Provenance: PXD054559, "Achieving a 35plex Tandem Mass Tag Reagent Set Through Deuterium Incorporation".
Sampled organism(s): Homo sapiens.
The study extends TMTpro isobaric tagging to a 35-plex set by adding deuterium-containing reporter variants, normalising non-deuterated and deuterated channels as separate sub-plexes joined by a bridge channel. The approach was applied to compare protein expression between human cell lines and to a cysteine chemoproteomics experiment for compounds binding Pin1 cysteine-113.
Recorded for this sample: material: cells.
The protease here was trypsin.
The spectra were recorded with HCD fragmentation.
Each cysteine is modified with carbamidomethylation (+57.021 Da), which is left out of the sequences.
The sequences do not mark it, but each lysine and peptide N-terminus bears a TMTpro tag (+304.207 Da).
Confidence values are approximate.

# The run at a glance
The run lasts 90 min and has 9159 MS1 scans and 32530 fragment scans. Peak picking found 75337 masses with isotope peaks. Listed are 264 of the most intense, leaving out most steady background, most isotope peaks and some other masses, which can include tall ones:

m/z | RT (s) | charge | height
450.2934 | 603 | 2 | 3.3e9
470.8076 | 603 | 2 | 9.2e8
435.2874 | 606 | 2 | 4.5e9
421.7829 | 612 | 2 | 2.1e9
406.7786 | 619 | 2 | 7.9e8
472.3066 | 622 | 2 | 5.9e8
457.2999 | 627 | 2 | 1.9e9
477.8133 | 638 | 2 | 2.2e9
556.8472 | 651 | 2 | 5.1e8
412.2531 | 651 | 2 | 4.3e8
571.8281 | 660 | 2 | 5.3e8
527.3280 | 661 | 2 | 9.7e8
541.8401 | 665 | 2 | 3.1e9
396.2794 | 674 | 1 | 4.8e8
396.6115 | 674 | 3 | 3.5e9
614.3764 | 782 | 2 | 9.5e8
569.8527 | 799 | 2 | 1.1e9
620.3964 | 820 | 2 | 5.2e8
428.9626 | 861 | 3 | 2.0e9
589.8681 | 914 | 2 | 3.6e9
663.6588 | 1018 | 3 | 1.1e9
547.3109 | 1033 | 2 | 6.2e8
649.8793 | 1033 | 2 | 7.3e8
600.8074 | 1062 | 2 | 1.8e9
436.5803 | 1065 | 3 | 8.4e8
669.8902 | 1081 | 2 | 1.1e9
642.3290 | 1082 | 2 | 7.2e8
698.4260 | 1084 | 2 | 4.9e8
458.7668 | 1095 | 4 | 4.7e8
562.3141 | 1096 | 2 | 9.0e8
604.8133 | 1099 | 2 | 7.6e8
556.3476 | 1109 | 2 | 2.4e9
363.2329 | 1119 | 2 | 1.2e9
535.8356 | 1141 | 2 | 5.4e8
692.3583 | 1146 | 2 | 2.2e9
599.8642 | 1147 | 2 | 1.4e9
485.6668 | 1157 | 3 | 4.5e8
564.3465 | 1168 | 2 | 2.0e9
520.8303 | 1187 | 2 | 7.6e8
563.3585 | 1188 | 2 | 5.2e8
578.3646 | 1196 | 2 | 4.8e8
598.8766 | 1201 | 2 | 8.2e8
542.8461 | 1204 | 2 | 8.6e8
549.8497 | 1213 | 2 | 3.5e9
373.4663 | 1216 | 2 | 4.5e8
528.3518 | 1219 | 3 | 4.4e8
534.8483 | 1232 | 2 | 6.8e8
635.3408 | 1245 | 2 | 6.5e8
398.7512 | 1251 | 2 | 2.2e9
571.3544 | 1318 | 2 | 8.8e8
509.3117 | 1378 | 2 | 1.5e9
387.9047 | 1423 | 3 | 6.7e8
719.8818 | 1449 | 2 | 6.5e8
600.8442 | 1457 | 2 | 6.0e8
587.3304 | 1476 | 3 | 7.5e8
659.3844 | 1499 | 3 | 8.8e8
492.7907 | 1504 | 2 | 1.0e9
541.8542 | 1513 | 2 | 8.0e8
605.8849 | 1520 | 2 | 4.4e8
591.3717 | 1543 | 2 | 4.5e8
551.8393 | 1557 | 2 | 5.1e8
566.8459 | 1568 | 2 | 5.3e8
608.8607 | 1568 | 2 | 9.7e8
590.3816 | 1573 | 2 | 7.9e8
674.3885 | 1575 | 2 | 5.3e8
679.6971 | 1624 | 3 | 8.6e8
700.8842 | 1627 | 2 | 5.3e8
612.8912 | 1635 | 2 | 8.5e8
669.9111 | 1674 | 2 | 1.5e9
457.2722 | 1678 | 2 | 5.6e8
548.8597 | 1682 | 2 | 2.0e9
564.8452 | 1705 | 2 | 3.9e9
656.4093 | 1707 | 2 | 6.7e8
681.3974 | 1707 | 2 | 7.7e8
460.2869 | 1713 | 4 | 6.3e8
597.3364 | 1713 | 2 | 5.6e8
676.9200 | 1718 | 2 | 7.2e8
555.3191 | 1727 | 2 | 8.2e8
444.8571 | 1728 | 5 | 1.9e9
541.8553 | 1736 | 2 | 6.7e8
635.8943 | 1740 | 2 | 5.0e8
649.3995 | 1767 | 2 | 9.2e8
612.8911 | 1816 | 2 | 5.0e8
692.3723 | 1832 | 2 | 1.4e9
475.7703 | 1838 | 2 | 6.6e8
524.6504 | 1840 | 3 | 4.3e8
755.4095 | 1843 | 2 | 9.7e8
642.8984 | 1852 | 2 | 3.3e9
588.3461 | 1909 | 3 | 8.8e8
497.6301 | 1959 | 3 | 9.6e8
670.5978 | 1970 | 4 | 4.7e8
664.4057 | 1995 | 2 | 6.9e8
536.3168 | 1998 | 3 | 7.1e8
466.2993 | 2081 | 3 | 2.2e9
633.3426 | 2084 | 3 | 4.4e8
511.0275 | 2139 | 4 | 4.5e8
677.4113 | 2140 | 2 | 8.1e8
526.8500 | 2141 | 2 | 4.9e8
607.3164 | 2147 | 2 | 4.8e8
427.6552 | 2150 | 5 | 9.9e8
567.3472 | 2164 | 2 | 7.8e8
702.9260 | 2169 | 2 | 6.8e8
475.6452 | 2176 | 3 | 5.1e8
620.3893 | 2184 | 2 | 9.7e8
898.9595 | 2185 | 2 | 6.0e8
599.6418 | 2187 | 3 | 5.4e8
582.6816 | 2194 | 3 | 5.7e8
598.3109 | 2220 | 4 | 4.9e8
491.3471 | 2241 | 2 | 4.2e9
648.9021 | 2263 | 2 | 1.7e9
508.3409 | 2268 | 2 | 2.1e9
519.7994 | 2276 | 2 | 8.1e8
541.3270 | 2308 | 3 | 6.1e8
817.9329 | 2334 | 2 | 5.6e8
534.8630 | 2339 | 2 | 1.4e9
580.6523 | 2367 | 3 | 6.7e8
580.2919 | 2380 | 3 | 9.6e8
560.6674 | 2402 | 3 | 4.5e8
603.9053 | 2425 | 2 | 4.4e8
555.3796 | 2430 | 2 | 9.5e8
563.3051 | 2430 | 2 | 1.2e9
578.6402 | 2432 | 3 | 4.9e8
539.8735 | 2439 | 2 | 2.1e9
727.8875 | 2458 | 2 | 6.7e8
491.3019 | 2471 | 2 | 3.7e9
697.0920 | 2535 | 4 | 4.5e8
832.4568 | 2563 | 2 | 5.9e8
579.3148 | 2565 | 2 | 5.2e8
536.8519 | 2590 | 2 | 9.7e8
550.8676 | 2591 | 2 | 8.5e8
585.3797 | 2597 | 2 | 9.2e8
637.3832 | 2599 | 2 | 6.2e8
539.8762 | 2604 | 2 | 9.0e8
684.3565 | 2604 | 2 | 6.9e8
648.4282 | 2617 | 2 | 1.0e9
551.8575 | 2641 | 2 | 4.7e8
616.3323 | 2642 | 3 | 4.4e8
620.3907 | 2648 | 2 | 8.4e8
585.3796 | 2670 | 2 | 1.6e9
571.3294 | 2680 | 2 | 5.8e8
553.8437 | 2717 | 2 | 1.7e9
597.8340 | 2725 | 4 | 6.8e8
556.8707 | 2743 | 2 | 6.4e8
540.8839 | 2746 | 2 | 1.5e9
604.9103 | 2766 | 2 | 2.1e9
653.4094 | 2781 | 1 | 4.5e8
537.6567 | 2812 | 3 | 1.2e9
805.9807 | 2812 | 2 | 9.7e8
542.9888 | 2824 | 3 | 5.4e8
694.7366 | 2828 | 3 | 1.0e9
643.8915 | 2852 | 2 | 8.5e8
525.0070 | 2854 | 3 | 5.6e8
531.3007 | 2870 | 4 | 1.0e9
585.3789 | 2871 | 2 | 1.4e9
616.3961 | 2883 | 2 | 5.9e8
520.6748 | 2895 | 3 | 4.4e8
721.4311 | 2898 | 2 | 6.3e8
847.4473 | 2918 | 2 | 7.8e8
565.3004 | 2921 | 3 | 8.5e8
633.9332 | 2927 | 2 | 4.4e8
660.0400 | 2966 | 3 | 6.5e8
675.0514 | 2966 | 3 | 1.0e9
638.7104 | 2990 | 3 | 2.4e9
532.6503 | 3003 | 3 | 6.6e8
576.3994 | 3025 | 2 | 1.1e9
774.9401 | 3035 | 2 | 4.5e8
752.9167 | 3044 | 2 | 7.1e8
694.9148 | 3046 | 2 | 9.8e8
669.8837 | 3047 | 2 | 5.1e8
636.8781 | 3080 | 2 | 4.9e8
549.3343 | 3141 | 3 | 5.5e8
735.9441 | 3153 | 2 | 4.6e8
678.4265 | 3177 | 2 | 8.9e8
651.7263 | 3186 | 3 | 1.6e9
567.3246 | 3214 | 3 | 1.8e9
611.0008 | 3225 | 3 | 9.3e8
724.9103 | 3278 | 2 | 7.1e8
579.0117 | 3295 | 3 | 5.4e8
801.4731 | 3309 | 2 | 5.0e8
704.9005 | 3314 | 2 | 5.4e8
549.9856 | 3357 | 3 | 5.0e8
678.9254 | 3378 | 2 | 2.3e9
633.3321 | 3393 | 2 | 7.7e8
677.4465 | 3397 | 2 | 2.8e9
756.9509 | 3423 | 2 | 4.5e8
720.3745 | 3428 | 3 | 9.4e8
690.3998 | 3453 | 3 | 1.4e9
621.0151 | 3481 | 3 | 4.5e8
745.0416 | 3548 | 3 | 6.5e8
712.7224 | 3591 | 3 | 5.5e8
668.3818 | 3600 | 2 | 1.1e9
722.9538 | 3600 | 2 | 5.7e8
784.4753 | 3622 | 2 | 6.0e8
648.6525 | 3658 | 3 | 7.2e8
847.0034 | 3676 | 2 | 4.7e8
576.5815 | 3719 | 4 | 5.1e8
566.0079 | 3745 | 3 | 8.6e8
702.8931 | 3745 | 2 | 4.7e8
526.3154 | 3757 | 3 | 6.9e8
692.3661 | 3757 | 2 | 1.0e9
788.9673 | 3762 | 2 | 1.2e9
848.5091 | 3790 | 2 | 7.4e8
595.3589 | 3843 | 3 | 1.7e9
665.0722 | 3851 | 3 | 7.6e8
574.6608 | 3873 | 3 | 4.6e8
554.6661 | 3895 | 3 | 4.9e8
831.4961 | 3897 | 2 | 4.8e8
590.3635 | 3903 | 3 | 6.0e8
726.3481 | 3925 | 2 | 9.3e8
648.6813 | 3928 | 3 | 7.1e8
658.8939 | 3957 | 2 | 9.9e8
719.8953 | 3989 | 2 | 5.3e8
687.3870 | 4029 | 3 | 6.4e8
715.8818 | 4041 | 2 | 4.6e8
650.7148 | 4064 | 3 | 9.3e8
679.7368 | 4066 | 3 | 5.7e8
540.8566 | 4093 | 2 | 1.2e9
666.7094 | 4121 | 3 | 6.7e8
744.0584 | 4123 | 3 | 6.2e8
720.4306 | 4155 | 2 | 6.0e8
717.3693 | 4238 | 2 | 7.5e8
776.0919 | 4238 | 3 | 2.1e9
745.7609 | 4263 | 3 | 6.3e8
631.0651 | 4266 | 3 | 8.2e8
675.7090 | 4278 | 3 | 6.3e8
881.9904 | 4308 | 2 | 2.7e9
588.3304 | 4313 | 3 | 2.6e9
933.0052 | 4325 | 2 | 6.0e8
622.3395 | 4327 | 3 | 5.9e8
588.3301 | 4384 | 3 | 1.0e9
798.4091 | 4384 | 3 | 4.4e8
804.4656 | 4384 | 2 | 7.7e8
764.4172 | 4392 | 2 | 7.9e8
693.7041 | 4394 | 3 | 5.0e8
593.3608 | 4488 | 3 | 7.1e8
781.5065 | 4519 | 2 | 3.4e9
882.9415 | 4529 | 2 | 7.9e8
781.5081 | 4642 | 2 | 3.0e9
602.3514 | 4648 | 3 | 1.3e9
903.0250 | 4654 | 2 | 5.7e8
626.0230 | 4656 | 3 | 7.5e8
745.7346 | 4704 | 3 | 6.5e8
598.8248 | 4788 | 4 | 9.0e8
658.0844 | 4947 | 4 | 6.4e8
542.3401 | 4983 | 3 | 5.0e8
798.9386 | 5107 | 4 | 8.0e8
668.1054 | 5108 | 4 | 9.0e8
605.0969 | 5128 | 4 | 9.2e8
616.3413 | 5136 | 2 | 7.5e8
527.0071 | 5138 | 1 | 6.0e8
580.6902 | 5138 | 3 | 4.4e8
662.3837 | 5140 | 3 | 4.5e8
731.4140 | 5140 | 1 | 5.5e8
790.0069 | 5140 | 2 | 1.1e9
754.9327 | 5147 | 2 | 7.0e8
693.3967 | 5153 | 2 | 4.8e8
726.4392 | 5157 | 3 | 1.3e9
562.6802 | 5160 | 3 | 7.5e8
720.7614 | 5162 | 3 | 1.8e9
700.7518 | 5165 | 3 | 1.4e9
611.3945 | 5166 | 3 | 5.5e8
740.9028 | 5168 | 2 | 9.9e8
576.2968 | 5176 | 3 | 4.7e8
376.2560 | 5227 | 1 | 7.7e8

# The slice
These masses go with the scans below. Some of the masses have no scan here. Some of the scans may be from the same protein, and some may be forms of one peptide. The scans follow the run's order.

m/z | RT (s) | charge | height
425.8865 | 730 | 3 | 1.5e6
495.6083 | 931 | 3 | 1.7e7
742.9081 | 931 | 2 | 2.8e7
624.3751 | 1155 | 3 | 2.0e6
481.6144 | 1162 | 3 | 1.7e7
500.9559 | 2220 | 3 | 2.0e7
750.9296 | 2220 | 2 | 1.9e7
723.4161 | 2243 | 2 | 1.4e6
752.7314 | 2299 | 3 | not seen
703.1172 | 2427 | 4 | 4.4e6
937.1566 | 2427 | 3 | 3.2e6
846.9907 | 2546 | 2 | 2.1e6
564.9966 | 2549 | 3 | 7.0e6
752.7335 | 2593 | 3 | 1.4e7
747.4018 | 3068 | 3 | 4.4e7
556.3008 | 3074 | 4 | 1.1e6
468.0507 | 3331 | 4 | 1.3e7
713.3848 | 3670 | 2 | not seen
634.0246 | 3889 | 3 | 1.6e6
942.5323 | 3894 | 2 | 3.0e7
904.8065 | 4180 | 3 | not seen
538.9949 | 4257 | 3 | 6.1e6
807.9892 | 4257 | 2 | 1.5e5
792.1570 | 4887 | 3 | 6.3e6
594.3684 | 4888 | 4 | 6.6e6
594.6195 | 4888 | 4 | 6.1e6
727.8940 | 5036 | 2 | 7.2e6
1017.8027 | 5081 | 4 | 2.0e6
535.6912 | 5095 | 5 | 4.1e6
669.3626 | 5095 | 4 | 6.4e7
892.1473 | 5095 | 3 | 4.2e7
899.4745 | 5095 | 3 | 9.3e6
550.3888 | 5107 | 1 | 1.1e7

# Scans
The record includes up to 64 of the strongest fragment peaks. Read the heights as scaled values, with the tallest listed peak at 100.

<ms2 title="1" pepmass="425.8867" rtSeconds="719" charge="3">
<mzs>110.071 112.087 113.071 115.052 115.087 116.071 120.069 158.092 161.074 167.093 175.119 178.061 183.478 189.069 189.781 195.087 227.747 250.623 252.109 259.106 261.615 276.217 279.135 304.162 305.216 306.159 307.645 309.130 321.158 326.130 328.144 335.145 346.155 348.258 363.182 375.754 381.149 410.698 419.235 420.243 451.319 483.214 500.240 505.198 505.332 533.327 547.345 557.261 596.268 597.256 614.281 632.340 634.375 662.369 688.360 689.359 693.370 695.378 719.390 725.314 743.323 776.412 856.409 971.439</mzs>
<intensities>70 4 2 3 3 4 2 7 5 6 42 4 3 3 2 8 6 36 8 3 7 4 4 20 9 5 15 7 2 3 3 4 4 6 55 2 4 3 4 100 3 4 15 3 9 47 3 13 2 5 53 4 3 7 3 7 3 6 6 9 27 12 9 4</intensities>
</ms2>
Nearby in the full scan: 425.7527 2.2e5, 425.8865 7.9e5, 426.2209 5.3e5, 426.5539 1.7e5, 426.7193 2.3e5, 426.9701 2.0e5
Matches:
#1 DLEGGHGMR (99%)
Protein: Probable ATP-dependent RNA helicase DDX28 (DDX28, Q9NUL7)
Fragment annotation: H immonium at 110.071, R-17 immonium at 112.087, internal-GG at 115.052, y1-17 at 158.092, internal-GM-28 at 161.074, internal-GH-28 at 167.093, y1 at 175.119, internal-GM at 189.069, internal-GH at 195.087, y4^2 at 250.623, internal-GGH at 252.109, y5^2 at 279.135, cleaved tag at 305.216, y2 at 306.159, y6^2 at 307.645, internal-GGHG at 309.130, internal-HGM at 326.130, y3-17 at 346.155, y3 at 363.182, internal-EGGH at 381.149, b1 at 420.243, y4-17 at 483.214, y4 at 500.240, a2 at 505.332, b2 at 533.327, y5 at 557.261, y6-17 at 597.256, y6 at 614.281, a3 at 634.375, b3 at 662.369, b4 at 719.390, y7-18 at 725.314, y7 at 743.323, b5 at 776.412, y8 at 856.409

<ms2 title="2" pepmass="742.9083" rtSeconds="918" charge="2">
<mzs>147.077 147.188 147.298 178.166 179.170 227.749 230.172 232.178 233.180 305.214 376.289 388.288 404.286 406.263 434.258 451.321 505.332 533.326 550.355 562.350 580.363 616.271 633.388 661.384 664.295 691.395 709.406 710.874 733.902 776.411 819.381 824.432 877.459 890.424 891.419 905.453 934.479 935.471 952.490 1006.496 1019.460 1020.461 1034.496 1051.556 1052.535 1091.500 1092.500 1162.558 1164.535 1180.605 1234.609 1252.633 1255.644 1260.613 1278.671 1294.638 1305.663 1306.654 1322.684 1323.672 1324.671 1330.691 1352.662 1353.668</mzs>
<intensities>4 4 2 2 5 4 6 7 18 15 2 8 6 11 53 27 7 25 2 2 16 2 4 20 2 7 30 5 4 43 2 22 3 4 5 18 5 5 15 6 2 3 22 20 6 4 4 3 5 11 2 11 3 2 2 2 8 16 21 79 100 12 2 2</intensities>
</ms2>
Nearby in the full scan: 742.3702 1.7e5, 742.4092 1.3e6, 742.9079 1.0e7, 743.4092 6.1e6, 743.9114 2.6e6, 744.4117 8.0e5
Matches:
#1 EVQDEEK (99%)
Protein: NAD(P)H dehydrogenase [quinone] 1 (NQO1, P15559)
Fragment annotation: cleaved tag at 305.214, a1 at 406.263, b1 at 434.258, y1 at 451.321, a2 at 505.332, b2 at 533.326, y2-18 at 562.350, y2 at 580.363, a3 at 633.388, b3 at 661.384, y3-18 at 691.395, y3 at 709.406, precursor-18^2 at 733.902, b4 at 776.411, y4 at 824.432, a5 at 877.459, b5 at 905.453, y5-18 at 934.479, y5-17 at 935.471, y5 at 952.490, a6 at 1006.496, b6 at 1034.496, y6 at 1051.556

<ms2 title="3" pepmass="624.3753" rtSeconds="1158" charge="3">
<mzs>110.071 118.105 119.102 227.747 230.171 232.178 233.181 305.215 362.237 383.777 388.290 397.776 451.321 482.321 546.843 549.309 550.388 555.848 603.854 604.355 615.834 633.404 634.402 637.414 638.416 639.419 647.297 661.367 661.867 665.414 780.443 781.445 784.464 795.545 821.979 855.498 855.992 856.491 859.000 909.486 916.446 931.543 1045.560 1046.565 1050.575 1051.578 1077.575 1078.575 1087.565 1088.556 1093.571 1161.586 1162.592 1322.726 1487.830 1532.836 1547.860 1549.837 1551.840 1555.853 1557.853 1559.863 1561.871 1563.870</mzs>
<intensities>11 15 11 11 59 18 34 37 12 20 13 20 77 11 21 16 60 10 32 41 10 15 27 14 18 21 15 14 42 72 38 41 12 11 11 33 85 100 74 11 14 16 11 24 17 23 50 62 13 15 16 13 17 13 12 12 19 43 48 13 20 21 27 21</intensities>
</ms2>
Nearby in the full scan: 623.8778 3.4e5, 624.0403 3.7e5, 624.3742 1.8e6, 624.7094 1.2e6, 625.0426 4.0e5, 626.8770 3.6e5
Matches:
#1 GKPAEN(+0.98)DVK (99%)
Protein: Ubiquitin-like domain-containing CTD phosphatase 1 (UBLCP1, Q8WVY7)
Fragment annotation: cleaved tag at 305.215, b1 at 362.237, b2^2 at 397.776, y1 at 451.321, y2 at 550.388, b6^2 at 603.854, b6^2 13C at 604.355, b7^2 at 661.367, y3 at 665.414, y4 at 780.443, y5 at 909.486, y7 at 1077.575, y7 13C at 1078.575

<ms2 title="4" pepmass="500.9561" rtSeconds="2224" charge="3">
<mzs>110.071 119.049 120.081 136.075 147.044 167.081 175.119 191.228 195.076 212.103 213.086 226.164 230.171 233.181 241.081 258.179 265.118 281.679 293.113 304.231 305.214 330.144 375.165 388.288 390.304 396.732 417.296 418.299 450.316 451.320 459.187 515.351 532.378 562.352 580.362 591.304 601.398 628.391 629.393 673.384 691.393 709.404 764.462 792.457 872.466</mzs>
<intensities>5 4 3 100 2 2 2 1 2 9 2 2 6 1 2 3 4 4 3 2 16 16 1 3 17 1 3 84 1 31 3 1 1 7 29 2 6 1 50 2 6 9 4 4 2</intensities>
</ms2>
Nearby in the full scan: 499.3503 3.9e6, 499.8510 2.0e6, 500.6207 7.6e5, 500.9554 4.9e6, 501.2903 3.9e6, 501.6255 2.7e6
Matches:
#1 LPNYEEK (98%)
Protein: Acireductone dioxygenase (ADI1, Q9BV57)
Fragment annotation: Y immonium at 136.075, internal-PN at 212.103, y1^2 at 226.164, internal-YE-28 at 265.118, y2-18^2 at 281.679, internal-YE at 293.113, cleaved tag at 305.214, internal-PNY at 375.165, a1 at 390.304, b1 at 418.299, y1 at 451.320, b2 at 515.351, y2-18 at 562.352, y2 at 580.362, a3 at 601.398, b3 at 629.393, y3-18 at 691.393, y3 at 709.404, a4 at 764.462, b4 at 792.457, y4 at 872.466

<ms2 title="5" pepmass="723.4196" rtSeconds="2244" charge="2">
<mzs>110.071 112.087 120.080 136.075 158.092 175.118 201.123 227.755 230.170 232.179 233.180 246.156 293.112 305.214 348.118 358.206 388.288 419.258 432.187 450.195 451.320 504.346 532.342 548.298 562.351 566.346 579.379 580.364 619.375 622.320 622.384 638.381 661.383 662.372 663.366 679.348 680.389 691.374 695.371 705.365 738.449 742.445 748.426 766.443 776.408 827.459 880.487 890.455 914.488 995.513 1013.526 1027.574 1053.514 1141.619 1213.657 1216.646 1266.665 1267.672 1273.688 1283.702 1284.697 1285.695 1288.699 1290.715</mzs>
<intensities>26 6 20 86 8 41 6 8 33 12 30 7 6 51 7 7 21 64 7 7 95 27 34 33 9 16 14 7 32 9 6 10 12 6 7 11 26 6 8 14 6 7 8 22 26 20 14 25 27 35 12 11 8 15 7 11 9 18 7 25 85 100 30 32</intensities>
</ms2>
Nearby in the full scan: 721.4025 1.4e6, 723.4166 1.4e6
Matches:
#1 NISFNDK (90%)
Protein: Ezrin (EZR, P15311) (or a close relative)
Fragment annotation: F immonium at 120.080, cleaved tag at 305.214, b1 at 419.258, y1 at 451.320, a2 at 504.346, b2 at 532.342, y2 at 566.346, b3 at 619.375, y3-17 at 663.366, y3 at 680.389, a4 at 738.449, b4-18 at 748.426, b4 at 766.443, y4 at 827.459, b5 at 880.487, y5 at 914.488, b6 at 995.513, y6 at 1027.574

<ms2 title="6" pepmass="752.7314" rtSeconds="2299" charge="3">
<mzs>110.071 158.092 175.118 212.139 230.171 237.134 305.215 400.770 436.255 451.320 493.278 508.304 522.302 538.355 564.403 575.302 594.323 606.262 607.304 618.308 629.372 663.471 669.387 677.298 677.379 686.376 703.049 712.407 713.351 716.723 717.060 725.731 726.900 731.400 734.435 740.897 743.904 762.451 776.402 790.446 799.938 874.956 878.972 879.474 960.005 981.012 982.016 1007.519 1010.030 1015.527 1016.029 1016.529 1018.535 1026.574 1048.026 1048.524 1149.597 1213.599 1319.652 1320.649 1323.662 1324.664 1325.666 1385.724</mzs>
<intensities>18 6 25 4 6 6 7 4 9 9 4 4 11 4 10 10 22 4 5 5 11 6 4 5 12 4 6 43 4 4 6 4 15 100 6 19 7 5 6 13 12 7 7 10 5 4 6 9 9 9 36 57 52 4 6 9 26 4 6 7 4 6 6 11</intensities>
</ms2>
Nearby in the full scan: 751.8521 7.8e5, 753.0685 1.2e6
Matches:
#1 MGTPVPRPPQDM(+15.99)GQIGVR (90%)
Protein: Splicing factor 3B subunit 2 (SF3B2, Q13435)
Fragment annotation: y1-17 at 158.092, y1 at 175.118, cleaved tag at 305.215, b1 at 436.255, b2 at 493.278, b7^2 at 522.302, y11-64^2 at 575.302, b3 at 594.323, y11^2 at 607.304, y6 at 629.372, y7-64 at 712.407, precursor-64^3 at 731.400, b11^2 at 740.897, a5 at 762.451, y7 at 776.402, b5 at 790.446, b7-17 at 1026.574, y11-64 at 1149.597, y11 at 1213.599

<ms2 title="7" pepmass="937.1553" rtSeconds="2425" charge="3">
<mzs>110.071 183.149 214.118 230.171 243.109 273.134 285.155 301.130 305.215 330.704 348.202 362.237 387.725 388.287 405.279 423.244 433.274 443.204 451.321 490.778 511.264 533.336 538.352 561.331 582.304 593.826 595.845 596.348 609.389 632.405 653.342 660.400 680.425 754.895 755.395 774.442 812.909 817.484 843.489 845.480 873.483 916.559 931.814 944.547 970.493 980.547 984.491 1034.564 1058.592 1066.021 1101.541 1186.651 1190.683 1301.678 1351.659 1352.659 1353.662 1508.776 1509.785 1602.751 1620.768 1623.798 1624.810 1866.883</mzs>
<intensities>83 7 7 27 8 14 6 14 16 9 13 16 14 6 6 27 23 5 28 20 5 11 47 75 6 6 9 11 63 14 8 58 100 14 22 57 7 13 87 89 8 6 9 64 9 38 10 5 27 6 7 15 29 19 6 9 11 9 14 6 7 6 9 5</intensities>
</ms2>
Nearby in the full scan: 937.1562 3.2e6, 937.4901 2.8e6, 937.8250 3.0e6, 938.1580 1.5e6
Matches:
#1 GAQVNAVNQN(+0.98)GCTPLHYAASK (99%)
Protein: 26S proteasome non-ATPase regulatory subunit 10 (PSMD10, O75832)
Fragment annotation: H immonium at 110.071, internal-VN at 214.118, internal-NQ at 243.109, internal-HY-28 at 273.134, internal-VNA at 285.155, internal-HY at 301.130, cleaved tag at 305.215, internal-PLH at 348.202, b1 at 362.237, a2 at 405.279, b2 at 433.274, internal-HYAA at 443.204, y1 at 451.321, y6^2 at 490.778, internal-PLHY at 511.264, a3 at 533.336, y2 at 538.352, b3 at 561.331, internal-PLHYA at 582.304, y8^2 at 595.845, y8^2 13C at 596.348, y3 at 609.389, a4 at 632.405, internal-PLHYAA at 653.342, b4 at 660.400, y4 at 680.425, y11^2 at 754.895, y11^2 13C at 755.395, b5 at 774.442, a6 at 817.484, y5 at 843.489, b6 at 845.480, a7 at 916.559, b7 at 944.547, y6 at 980.547, b8 at 1058.592, b9 at 1186.651, y8 at 1190.683, b10 at 1301.678, y11 at 1508.776, y11 13C at 1509.785, b13-17 at 1602.751, y12 at 1623.798, y12 13C at 1624.810

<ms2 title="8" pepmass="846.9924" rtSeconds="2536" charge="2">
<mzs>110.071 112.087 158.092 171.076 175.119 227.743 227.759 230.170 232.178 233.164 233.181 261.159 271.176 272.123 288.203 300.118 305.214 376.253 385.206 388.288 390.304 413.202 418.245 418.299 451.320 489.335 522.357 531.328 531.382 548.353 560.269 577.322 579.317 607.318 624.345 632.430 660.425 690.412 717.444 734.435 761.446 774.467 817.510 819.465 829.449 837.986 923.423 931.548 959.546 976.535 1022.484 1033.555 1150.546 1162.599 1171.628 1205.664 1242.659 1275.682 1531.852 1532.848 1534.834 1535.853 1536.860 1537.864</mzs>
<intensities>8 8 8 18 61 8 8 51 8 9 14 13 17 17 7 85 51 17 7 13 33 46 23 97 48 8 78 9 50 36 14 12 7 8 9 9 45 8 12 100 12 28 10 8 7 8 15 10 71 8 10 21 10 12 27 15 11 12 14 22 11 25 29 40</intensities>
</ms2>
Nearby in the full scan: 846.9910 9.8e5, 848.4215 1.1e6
Matches:
#1 LLEGGANPDAK (99%)
Protein: 26S proteasome non-ATPase regulatory subunit 10 (PSMD10, O75832)
Fragment annotation: cleaved tag at 305.214, a1 at 390.304, b1 at 418.299, y1 at 451.320, y2 at 522.357, b2 at 531.382, a3 at 632.430, b3 at 660.425, b4 at 717.444, y4 at 734.435, b5 at 774.467, precursor-18^2 at 837.986, a7 at 931.548, b7 at 959.546, y7 at 976.535, y8 at 1033.555, y9 at 1162.599, b9 at 1171.628, b10 at 1242.659, y10 at 1275.682

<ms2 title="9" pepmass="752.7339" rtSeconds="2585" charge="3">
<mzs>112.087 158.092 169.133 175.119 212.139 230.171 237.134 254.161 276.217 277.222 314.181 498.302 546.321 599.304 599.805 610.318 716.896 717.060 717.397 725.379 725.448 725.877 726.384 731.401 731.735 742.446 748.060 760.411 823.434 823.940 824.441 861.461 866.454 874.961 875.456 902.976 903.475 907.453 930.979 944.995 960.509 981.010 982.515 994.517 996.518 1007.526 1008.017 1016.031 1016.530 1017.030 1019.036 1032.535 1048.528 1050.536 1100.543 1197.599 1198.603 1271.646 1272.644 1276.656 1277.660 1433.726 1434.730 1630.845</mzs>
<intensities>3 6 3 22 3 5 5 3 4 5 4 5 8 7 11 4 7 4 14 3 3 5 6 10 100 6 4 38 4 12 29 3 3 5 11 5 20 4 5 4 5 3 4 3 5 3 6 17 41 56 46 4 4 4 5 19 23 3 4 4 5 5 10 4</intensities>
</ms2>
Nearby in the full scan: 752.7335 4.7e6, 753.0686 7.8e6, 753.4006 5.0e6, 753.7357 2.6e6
Matches:
#1 M(+15.99)GTPVPRPPQDMGQIGVR (99%)
Protein: Splicing factor 3B subunit 2 (SF3B2, Q13435)
Fragment annotation: R-17 immonium at 112.087, y1-17 at 158.092, y1 at 175.119, y3-17 at 314.181, b3-64 at 546.321, y11^2 at 599.304, b3 at 610.318, y13^2 at 725.877, y13^2 13C at 726.384, precursor-64^3 at 731.401, y7 at 760.411, y15^2 at 823.940, y17^2 at 902.976, b17-18^2 at 1032.535, y10 at 1100.543, y11 at 1197.599, y11 13C at 1198.603, y13-17 at 1433.726

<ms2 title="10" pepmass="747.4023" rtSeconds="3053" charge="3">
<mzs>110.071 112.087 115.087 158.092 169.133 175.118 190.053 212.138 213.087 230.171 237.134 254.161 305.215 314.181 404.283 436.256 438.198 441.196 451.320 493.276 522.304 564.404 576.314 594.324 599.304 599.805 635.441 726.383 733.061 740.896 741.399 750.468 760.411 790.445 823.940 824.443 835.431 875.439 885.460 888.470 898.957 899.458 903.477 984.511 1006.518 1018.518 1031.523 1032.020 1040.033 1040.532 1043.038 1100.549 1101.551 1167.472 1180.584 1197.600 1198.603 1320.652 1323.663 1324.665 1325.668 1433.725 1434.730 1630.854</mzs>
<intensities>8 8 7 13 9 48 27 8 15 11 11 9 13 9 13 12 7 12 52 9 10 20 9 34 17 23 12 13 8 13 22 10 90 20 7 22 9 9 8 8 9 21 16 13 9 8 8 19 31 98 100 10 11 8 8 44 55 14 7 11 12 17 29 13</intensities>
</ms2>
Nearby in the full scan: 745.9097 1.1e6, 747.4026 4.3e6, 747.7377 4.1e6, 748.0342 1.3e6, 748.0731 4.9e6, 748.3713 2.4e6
Compared with scan 6, this peptide measures about 15.99 Da lighter. Shared peaks include that scan's b1, b2, b3, b5, b7^2, b11^2 and y1. Moved by the same mass, divided by the ion's charge: that scan's y7 to 760.411, y11 to 1197.600, y11^2 to 599.304.
Matches:
#1 MGTPVPRPPQDMGQIGVR (99%)
Protein: Splicing factor 3B subunit 2 (SF3B2, Q13435)
Fragment annotation: R-17 immonium at 112.087, y1-17 at 158.092, y1 at 175.118, cleaved tag at 305.215, y3-17 at 314.181, b1 at 436.256, internal-PPQD at 438.198, b2 at 493.276, b7^2 at 522.304, b3-18 at 576.314, b3 at 594.324, y11^2 at 599.304, y11^2 13C at 599.805, b11^2 at 740.896, precursor-18^3 at 741.399, y7 at 760.411, b5 at 790.445, y15^2 at 823.940, y8 at 875.439, b14^2 at 898.957, y10 at 1100.549, y10 13C at 1101.551, y11-17 at 1180.584, y11 at 1197.600, y11 13C at 1198.603, y13-17 at 1433.725

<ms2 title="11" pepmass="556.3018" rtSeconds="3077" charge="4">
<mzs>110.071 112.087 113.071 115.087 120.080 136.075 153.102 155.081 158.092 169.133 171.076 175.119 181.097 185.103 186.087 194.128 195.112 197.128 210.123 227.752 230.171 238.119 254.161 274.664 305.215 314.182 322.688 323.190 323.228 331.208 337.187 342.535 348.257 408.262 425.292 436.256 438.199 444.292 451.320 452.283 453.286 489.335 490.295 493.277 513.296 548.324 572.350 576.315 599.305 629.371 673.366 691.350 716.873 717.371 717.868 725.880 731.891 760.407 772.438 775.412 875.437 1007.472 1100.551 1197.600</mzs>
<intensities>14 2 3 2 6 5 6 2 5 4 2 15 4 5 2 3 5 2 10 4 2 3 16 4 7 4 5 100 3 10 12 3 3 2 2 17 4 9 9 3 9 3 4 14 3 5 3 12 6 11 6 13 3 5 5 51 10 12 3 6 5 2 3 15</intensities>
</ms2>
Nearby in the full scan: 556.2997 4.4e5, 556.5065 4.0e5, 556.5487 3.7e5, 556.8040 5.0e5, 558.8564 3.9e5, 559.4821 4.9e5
Against scan 10, the neutral mass is about 18.01 Da lighter. The peaks in common include that scan's b1, b2, y1, y7, y8, y10, y11 and y11^2. Moved by the same mass, divided by the ion's charge: that scan's b3 to 576.315, b5 to 772.438, b7^2 to 513.296, b11^2 to 731.891.
Matches:
#1 MGT(-18.01)PVPRPPQDMGQIGVR (90%)
Protein: Splicing factor 3B subunit 2 (SF3B2, Q13435)
Fragment annotation: R-17 immonium at 112.087, internal-T(-18.01)P-28 at 153.102, y1-17 at 158.092, internal-PV-28 at 169.133, y1 at 175.119, internal-T(-18.01)P at 181.097, internal-GQ at 186.087, internal-PP at 195.112, internal-PV at 197.128, internal-GT(-18.01)P at 238.119, internal-PR at 254.161, cleaved tag at 305.215, y3-17 at 314.182, y3 at 331.208, internal-GT(-18.01)PV at 337.187, a1 at 408.262, b1 at 436.256, internal-PPQD at 438.199, y4 at 444.292, b2 at 493.277, b7^2 at 513.296, a3 at 548.324, y5 at 572.350, b3 at 576.315, y11^2 at 599.305, y6 at 629.371, b4 at 673.366, internal-PRPPQD at 691.350, y13-18^2 at 716.873, y13-17^2 at 717.371, y13-17^2 13C at 717.868, y13^2 at 725.880, b11^2 at 731.891, y7 at 760.407, b5 at 772.438, y14^2 at 775.412, y8 at 875.437, y10 at 1100.551, y11 at 1197.600

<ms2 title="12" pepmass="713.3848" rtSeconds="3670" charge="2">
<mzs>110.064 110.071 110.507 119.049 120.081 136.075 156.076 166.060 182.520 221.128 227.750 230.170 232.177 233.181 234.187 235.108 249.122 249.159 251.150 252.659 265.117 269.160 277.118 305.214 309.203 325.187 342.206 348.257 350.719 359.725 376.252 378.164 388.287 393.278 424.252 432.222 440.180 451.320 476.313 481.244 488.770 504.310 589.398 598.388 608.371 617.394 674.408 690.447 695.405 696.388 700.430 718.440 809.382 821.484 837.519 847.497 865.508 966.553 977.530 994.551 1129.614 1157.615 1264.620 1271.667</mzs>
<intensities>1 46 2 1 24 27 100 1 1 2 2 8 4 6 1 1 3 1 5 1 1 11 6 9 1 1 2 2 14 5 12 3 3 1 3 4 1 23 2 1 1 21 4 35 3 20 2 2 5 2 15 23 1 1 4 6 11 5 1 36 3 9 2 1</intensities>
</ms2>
Matches:
#1 AQLTFEYLH (99%)
Protein: ATPase MORC2 (MORC2, Q9Y6X9)
Fragment annotation: H immonium at 110.071, F immonium at 120.081, Y immonium at 136.075, y1 at 156.076, internal-TF-28 at 221.128, internal-TF at 249.122, y2-18 at 251.150, y2 at 269.160, internal-FE at 277.118, cleaved tag at 305.214, a1 at 348.257, b1 at 376.252, internal-TFE at 378.164, y3 at 432.222, internal-FEY at 440.180, a2 at 476.313, b2 at 504.310, a3 at 589.398, b3 at 617.394, a4 at 690.447, b4-18 at 700.430, b4 at 718.440, y6 at 809.382, a5 at 837.519, b5-18 at 847.497, b5 at 865.508, a6 at 966.553, b6-17 at 977.530, b6 at 994.551, a7 at 1129.614, b7 at 1157.615

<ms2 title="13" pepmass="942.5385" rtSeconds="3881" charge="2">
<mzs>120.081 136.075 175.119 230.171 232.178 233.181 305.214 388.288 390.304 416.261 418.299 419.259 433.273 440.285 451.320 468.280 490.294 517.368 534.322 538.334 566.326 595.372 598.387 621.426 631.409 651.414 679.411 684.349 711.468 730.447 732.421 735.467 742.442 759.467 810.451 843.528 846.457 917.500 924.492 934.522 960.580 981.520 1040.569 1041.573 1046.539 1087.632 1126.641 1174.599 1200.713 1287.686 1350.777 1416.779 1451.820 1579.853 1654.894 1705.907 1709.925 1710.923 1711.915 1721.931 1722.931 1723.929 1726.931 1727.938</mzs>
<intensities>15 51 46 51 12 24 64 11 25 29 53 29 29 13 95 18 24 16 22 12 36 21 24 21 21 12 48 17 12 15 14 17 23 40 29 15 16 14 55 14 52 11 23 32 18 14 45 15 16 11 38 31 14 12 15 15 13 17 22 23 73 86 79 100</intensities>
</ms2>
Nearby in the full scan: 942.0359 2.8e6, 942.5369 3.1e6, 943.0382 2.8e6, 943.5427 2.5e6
Matches:
#1 NFLMNPQNGLK (99%)
Protein: Ubiquitin-like domain-containing CTD phosphatase 1 (UBLCP1, Q8WVY7)
Fragment annotation: F immonium at 120.081, cleaved tag at 305.214, b1 at 419.259, y1 at 451.320, a2 at 538.334, b2 at 566.326, y3 at 621.426, a3 at 651.414, b3 at 679.411, y4 at 735.467, b4 at 810.451, b5 at 924.492, y6 at 960.580

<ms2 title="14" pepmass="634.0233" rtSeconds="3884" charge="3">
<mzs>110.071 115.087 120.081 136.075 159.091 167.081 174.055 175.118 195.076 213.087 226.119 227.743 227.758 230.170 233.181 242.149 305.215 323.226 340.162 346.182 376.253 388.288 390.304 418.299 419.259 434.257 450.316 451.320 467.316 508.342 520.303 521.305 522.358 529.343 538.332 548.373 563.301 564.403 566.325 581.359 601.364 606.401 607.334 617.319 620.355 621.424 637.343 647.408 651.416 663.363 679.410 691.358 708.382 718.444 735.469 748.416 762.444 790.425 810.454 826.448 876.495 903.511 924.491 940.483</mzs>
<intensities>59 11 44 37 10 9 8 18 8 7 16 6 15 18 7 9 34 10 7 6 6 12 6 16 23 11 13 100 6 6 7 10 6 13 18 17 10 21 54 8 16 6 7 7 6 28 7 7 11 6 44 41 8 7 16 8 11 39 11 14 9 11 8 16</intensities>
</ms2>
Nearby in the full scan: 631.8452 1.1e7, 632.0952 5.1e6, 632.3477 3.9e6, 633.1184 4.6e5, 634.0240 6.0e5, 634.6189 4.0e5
Relative to scan 13, this peptide measures about 15.99 Da heavier. Recurring here: scan 13's b1, b2, b3, y1, y3 and y4. Moved by the same mass: that scan's b4 to 826.448, b5 to 940.483.
Matches:
#1 NFLM(+15.99)NPQNGLK (99%)
Protein: Ubiquitin-like domain-containing CTD phosphatase 1 (UBLCP1, Q8WVY7)
Fragment annotation: F immonium at 120.081, cleaved tag at 305.215, internal-NPQ at 340.162, b1 at 419.259, y1 at 451.320, a2 at 538.332, y2 at 564.403, b2 at 566.325, y3 at 621.424, a3 at 651.416, b3 at 679.410, y4-17 at 718.444, y4 at 735.469, b4-64 at 762.444, b4 at 826.448, b5-64 at 876.495, b5 at 940.483

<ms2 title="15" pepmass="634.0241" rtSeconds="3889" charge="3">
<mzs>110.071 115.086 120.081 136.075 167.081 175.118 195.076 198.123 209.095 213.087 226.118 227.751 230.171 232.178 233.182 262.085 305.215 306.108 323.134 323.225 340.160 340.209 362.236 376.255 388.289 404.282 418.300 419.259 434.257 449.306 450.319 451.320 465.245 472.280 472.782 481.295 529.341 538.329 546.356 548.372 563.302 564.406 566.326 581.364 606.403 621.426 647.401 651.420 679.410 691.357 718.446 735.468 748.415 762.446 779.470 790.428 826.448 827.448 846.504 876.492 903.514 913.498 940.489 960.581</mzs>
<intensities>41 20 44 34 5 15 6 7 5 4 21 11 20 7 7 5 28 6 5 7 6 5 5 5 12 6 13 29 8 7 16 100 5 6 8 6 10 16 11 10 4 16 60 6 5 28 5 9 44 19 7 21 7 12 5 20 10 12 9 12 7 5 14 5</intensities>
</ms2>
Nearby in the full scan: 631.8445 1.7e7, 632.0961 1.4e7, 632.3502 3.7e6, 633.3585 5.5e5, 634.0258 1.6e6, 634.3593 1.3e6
The same precursor as scan 14 and at about the same time. The peaks in common include that scan's b2, b3, b4, b5, y1, y2, y3 and y4.
Matches:
#1 NFLM(+15.99)NPQNGLK (99%)
Protein: Ubiquitin-like domain-containing CTD phosphatase 1 (UBLCP1, Q8WVY7)
Fragment annotation: F immonium at 120.081, internal-PQ-28 at 198.123, internal-PQ at 226.118, internal-M(+15.99)N at 262.085, cleaved tag at 305.215, internal-NPQ at 340.160, b1 at 419.259, y1 at 451.320, y6-17^2 at 472.280, a2 at 538.329, y2 at 564.406, b2 at 566.326, y3 at 621.426, a3 at 651.420, b3 at 679.410, y4-17 at 718.446, y4 at 735.468, b4-64 at 762.446, b4 at 826.448, y5-17 at 846.504, b5-64 at 876.492, b5 at 940.489, y6 at 960.581

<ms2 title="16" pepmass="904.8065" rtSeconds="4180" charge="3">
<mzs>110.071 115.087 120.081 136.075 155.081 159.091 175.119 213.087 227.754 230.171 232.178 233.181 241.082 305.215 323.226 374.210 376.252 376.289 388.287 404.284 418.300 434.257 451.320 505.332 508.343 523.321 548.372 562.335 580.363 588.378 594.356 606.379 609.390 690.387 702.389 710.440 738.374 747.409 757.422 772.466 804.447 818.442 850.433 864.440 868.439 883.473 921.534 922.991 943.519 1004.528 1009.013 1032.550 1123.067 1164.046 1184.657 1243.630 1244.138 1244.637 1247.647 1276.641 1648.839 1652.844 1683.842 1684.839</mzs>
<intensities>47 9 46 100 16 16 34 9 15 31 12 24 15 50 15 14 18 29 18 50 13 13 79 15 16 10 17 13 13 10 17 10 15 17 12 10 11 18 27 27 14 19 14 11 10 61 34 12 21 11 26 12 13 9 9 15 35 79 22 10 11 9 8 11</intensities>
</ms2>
Matches:
#1 VTTM(+15.99)DAELEFAIQPNTTGK with a sodium ion in place of a proton (+21.982 Da); the site is not settled (90%)
Protein: Ezrin (EZR, P15311) (or a close relative)
Fragment annotation: F immonium at 120.081, cleaved tag at 305.215, a1 at 376.289, b1 at 404.284, y1 at 451.320, b2 at 505.332, y2 at 508.343, b3 at 606.379, y3 at 609.390, y4 at 710.440, b5-64 at 804.447, b5-18 at 850.433, b5 at 868.439, precursor-64^3 at 883.473, y6 at 921.534, y14^2 at 922.991, b7-64 at 1004.528

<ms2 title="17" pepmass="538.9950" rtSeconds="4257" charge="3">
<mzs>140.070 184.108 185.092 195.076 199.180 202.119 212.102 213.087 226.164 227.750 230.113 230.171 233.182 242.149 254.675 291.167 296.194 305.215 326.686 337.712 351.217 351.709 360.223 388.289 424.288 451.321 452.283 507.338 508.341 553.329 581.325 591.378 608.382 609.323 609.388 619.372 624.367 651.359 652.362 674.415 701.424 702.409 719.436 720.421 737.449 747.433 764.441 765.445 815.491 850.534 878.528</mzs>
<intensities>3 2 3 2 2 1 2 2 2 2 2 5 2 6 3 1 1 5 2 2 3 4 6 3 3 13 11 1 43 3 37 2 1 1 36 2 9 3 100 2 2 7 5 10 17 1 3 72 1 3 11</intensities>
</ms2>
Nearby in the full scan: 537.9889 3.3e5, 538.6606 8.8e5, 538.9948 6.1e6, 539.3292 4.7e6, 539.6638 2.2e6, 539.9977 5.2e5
Matches:
#1 FEALLQTGK (99%)
Protein: Interleukin-1 receptor-associated kinase 4 (IRAK4, Q9NWZ3)
Fragment annotation: internal-QT-28 at 202.119, internal-QT-18 at 212.102, y1^2 at 226.164, internal-QT at 230.113, internal-LQ at 242.149, y2^2 at 254.675, y3-18^2 at 296.194, cleaved tag at 305.215, y4-18^2 at 360.223, a1 at 424.288, y1 at 451.321, b1 at 452.283, y2 at 508.341, a2 at 553.329, b2 at 581.325, y3-18 at 591.378, y3 at 609.388, a3 at 624.367, b3 at 652.362, y4-18 at 719.436, y4-17 at 720.421, y4 at 737.449, b4-18 at 747.433, b4 at 765.445, y5 at 850.534, b5 at 878.528

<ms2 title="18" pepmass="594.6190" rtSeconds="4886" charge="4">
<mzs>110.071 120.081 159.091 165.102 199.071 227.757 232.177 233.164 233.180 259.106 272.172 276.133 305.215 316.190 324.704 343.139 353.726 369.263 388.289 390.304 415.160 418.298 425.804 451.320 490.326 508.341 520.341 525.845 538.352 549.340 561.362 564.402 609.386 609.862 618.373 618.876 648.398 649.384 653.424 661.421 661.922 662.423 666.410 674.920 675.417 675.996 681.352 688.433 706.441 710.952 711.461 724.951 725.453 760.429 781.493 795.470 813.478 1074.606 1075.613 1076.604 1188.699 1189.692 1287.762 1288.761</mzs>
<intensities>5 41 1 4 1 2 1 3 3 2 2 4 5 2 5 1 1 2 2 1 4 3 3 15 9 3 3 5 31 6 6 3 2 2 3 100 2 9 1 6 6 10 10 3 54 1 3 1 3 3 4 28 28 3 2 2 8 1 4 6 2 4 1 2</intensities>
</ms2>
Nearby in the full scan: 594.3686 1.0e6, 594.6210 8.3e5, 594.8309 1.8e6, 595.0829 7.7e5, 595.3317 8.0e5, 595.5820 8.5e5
Matches:
#1 KLEAADLVIFQSK via the M+1 peak (99%)
Protein: a variant or close relative of NAD(P)H dehydrogenase [quinone] 1 (NQO1, P15559)
Fragment annotation: F immonium at 120.081, internal-FQ at 276.133, cleaved tag at 305.215, y3-18^2 at 324.704, b1^2 at 369.263, b2^2 at 425.804, y1 at 451.320, b3^2 at 490.326, y2-18 at 520.341, b4^2 at 525.845, y2 at 538.352, b5^2 at 561.362, y8-18^2 at 618.373, b6^2 at 618.876, y3-18 at 648.398, y3-17 at 649.384, y3 at 666.410, b7^2 at 675.417, b8^2 at 724.951, b8^2 13C at 725.453, b9^2 at 781.493, y4-18 at 795.470, y4 at 813.478

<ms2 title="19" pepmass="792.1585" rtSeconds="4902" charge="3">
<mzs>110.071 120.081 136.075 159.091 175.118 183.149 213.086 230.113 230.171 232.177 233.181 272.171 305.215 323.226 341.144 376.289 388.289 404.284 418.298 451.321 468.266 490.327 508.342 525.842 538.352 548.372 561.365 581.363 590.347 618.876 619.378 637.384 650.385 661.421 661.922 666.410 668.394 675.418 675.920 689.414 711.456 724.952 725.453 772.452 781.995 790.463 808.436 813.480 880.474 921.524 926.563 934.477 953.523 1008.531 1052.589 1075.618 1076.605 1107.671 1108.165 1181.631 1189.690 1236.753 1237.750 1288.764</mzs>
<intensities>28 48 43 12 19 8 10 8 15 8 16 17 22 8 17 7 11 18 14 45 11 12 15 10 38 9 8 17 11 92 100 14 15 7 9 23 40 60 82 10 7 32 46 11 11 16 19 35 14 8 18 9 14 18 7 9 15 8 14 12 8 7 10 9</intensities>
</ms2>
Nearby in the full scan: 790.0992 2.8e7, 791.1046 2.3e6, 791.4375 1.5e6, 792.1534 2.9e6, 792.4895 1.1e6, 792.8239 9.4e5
Matches:
#1 KLEAADLVIFQSK (98%)
Protein: a variant or close relative of NAD(P)H dehydrogenase [quinone] 1 (NQO1, P15559)
Fragment annotation: F immonium at 120.081, cleaved tag at 305.215, y1 at 451.321, b3^2 at 490.327, b4^2 at 525.842, y2 at 538.352, b5^2 at 561.365, b6^2 at 618.876, b6^2 13C at 619.378, y3 at 666.410, b7^2 at 675.418, b7^2 13C at 675.920, b8^2 at 724.952, b8^2 13C at 725.453, y4 at 813.480, y5 at 926.563, b6 at 1236.753, b6 13C at 1237.750

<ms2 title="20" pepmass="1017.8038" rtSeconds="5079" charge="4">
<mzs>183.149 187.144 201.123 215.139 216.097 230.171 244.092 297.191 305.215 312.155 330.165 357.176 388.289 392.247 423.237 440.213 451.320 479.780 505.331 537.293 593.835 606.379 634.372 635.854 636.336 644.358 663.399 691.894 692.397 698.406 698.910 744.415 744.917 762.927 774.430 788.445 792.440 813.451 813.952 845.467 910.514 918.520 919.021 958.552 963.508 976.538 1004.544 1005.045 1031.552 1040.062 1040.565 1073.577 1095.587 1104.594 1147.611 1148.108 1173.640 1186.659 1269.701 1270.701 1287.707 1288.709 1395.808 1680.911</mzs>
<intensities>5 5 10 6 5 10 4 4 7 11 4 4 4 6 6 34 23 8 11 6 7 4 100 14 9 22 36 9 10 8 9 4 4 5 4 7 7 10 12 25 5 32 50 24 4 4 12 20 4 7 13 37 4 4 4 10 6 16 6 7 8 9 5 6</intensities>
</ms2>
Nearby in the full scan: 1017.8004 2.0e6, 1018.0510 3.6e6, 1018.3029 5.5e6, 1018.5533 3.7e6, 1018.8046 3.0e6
Matches:
#1 SIEPGGIDITLSSSLSQAGDPITEGNKEPDK (99%)
Protein: Nuclear receptor coactivator 7 (NCOA7, Q8NI08)
Fragment annotation: internal-IT-28 at 187.144, internal-LS at 201.123, internal-IT at 215.139, internal-SQ at 216.097, internal-AGD at 244.092, cleaved tag at 305.215, internal-DIT-18 at 312.155, internal-DIT at 330.165, b1 at 392.247, internal-PGGID at 440.213, y1 at 451.320, b2 at 505.331, a3 at 606.379, b3 at 634.372, y3 at 663.399, y7^2 at 698.406, y7^2 13C at 698.910, y8^2 at 762.927, y4-18 at 774.430, b5 at 788.445, y4 at 792.440, y9^2 at 813.451, y9^2 13C at 813.952, b6 at 845.467, y11^2 at 918.520, y11^2 13C at 919.021, b7 at 958.552, y13^2 at 1004.544, y13^2 13C at 1005.045, y14-17^2 at 1031.552, y14^2 at 1040.062, y14^2 13C at 1040.565, b8 at 1073.577, y15-17^2 at 1095.587, y16^2 at 1147.611, y16^2 13C at 1148.108, b9 at 1186.659, b10-18 at 1269.701, b10-18 13C at 1270.701, b10 at 1287.707, b10 13C at 1288.709, y7 at 1395.808

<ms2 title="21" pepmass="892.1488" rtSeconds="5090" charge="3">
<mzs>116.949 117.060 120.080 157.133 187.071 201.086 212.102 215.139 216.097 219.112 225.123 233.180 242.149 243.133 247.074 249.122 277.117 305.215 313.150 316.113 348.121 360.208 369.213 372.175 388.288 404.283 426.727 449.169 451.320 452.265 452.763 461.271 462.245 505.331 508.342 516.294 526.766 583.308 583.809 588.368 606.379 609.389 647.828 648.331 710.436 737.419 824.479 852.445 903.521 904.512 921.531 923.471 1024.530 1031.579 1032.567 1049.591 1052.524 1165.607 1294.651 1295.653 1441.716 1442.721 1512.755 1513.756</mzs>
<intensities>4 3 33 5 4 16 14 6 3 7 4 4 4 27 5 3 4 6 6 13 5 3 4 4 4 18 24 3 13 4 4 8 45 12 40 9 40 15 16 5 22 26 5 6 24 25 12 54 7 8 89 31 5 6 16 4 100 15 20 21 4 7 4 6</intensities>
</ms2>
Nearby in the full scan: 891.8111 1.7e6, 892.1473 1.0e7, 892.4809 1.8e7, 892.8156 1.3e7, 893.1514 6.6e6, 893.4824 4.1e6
Against scan 16, the neutral mass is about 37.97 Da lighter. Shared peaks include scan 16's b1, b2, b3, y1, y2, y3, y4 and y6.
Matches:
#1 VTTMDAELEFAIQPNTTGK (99%)
Protein: Ezrin (EZR, P15311) (or a close relative)
Fragment annotation: F immonium at 120.080, internal-DA at 187.071, internal-AE at 201.086, internal-PN at 212.102, internal-EL-28 at 215.139, internal-NT at 216.097, internal-FA at 219.112, internal-EL-18 at 225.123, internal-IQ at 242.149, internal-EL at 243.133, internal-MD at 247.074, internal-EF-28 at 249.122, internal-EF at 277.117, cleaved tag at 305.215, internal-PNT at 313.150, internal-DAE at 316.113, internal-TMD at 348.121, internal-ELE at 372.175, b1 at 404.283, internal-TTMD at 449.169, y1 at 451.320, y6-18^2 at 452.265, y6^2 at 461.271, b2 at 505.331, y2 at 508.342, y7-18^2 at 516.294, b3-18 at 588.368, b3 at 606.379, y3 at 609.389, y4 at 710.436, b4 at 737.419, y5 at 824.479, b5 at 852.445, y6-18 at 903.521, y6-17 at 904.512, y6 at 921.531, a7 at 1024.530, y7-18 at 1031.579, y7-17 at 1032.567, y7 at 1049.591, b7 at 1052.524, b8 at 1165.607, b9 at 1294.651, b9 13C at 1295.653, b10 at 1441.716, b10 13C at 1442.721, b11 at 1512.755, b11 13C at 1513.756

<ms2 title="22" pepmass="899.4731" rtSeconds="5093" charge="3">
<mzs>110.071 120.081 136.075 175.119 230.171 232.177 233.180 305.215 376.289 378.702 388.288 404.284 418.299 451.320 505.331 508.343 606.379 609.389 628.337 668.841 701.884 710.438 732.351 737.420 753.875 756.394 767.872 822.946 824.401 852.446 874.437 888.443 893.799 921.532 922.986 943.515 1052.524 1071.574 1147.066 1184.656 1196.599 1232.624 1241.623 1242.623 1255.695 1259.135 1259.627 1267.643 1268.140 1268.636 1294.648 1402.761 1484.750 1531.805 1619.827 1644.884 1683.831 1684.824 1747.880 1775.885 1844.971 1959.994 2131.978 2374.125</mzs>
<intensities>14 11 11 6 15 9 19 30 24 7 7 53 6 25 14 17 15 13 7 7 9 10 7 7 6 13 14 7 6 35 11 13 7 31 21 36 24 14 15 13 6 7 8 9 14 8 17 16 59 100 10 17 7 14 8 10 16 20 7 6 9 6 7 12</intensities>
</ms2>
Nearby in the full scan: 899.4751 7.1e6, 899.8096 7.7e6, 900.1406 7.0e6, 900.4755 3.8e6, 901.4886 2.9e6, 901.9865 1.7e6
Matches: no reliable match

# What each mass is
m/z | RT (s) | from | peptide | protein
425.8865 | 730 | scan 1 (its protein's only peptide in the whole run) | DLEGGHGMR | DDX28 (rests on one peptide)
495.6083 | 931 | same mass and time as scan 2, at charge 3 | EVQDEEK | NQO1
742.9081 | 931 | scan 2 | EVQDEEK | NQO1
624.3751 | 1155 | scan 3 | GKPAEN(+0.98)DVK | UBLCP1
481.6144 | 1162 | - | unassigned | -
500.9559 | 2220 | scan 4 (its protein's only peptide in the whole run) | LPNYEEK | ADI1 (rests on one peptide)
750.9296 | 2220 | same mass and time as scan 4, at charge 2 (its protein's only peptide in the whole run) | LPNYEEK | ADI1 (rests on one peptide)
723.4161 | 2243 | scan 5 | NISFNDK | EZR (or a close relative)
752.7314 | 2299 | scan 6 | MGTPVPRPPQDM(+15.99)GQIGVR | SF3B2
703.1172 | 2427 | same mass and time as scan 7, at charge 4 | GAQVNAVNQN(+0.98)GCTPLHYAASK | PSMD10
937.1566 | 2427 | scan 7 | GAQVNAVNQN(+0.98)GCTPLHYAASK | PSMD10
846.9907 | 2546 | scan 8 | LLEGGANPDAK | PSMD10
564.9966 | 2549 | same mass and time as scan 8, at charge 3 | LLEGGANPDAK | PSMD10
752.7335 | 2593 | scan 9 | M(+15.99)GTPVPRPPQDMGQIGVR | SF3B2
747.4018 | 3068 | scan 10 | MGTPVPRPPQDMGQIGVR | SF3B2
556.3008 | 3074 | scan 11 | MGT(-18.01)PVPRPPQDMGQIGVR | SF3B2
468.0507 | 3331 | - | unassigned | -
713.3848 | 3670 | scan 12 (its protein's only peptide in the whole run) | AQLTFEYLH | MORC2 (rests on one peptide)
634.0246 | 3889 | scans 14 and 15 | NFLM(+15.99)NPQNGLK | UBLCP1
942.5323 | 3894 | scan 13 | NFLMNPQNGLK | UBLCP1
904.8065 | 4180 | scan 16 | VTTM(+15.99)DAELEFAIQPNTTGK plus a sodium ion in place of a proton (+21.982 Da), site not determined | EZR (or a close relative)
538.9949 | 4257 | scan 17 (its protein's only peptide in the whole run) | FEALLQTGK | IRAK4 (rests on one peptide)
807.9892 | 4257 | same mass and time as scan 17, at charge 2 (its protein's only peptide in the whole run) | FEALLQTGK | IRAK4 (rests on one peptide)
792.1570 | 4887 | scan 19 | KLEAADLVIFQSK | a variant or close relative of NQO1
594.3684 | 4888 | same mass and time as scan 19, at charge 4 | KLEAADLVIFQSK | a variant or close relative of NQO1
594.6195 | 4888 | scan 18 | KLEAADLVIFQSK via the M+1 peak | a variant or close relative of NQO1
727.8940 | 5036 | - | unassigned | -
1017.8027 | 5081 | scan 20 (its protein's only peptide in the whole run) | SIEPGGIDITLSSSLSQAGDPITEGNKEPDK | NCOA7 (rests on one peptide)
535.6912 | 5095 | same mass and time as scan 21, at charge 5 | VTTMDAELEFAIQPNTTGK | EZR (or a close relative)
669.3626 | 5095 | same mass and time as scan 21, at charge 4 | VTTMDAELEFAIQPNTTGK | EZR (or a close relative)
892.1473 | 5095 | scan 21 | VTTMDAELEFAIQPNTTGK | EZR (or a close relative)
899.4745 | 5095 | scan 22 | unassigned | -
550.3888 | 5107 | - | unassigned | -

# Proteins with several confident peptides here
- Scans 2, 18 and 19: 2 peptides of NAD(P)H dehydrogenase [quinone] 1 (NQO1, P15559) or of its close relatives.
- Scans 3, 13, 14 and 15: 2 peptides of Ubiquitin-like domain-containing CTD phosphatase 1 (UBLCP1, Q8WVY7). These scans cover residues 52-60 and 257-267 of its 318 residues.
- Scans 5, 16 and 21: 2 peptides of Ezrin (EZR, P15311). These scans cover residues 9-27 and 247-253 of its 586 residues. Each could also come from a close relative.
- Scans 7 and 8: 2 peptides of 26S proteasome non-ATPase regulatory subunit 10 (PSMD10, O75832). These scans cover residues 96-116 and 125-135 of its 226 residues.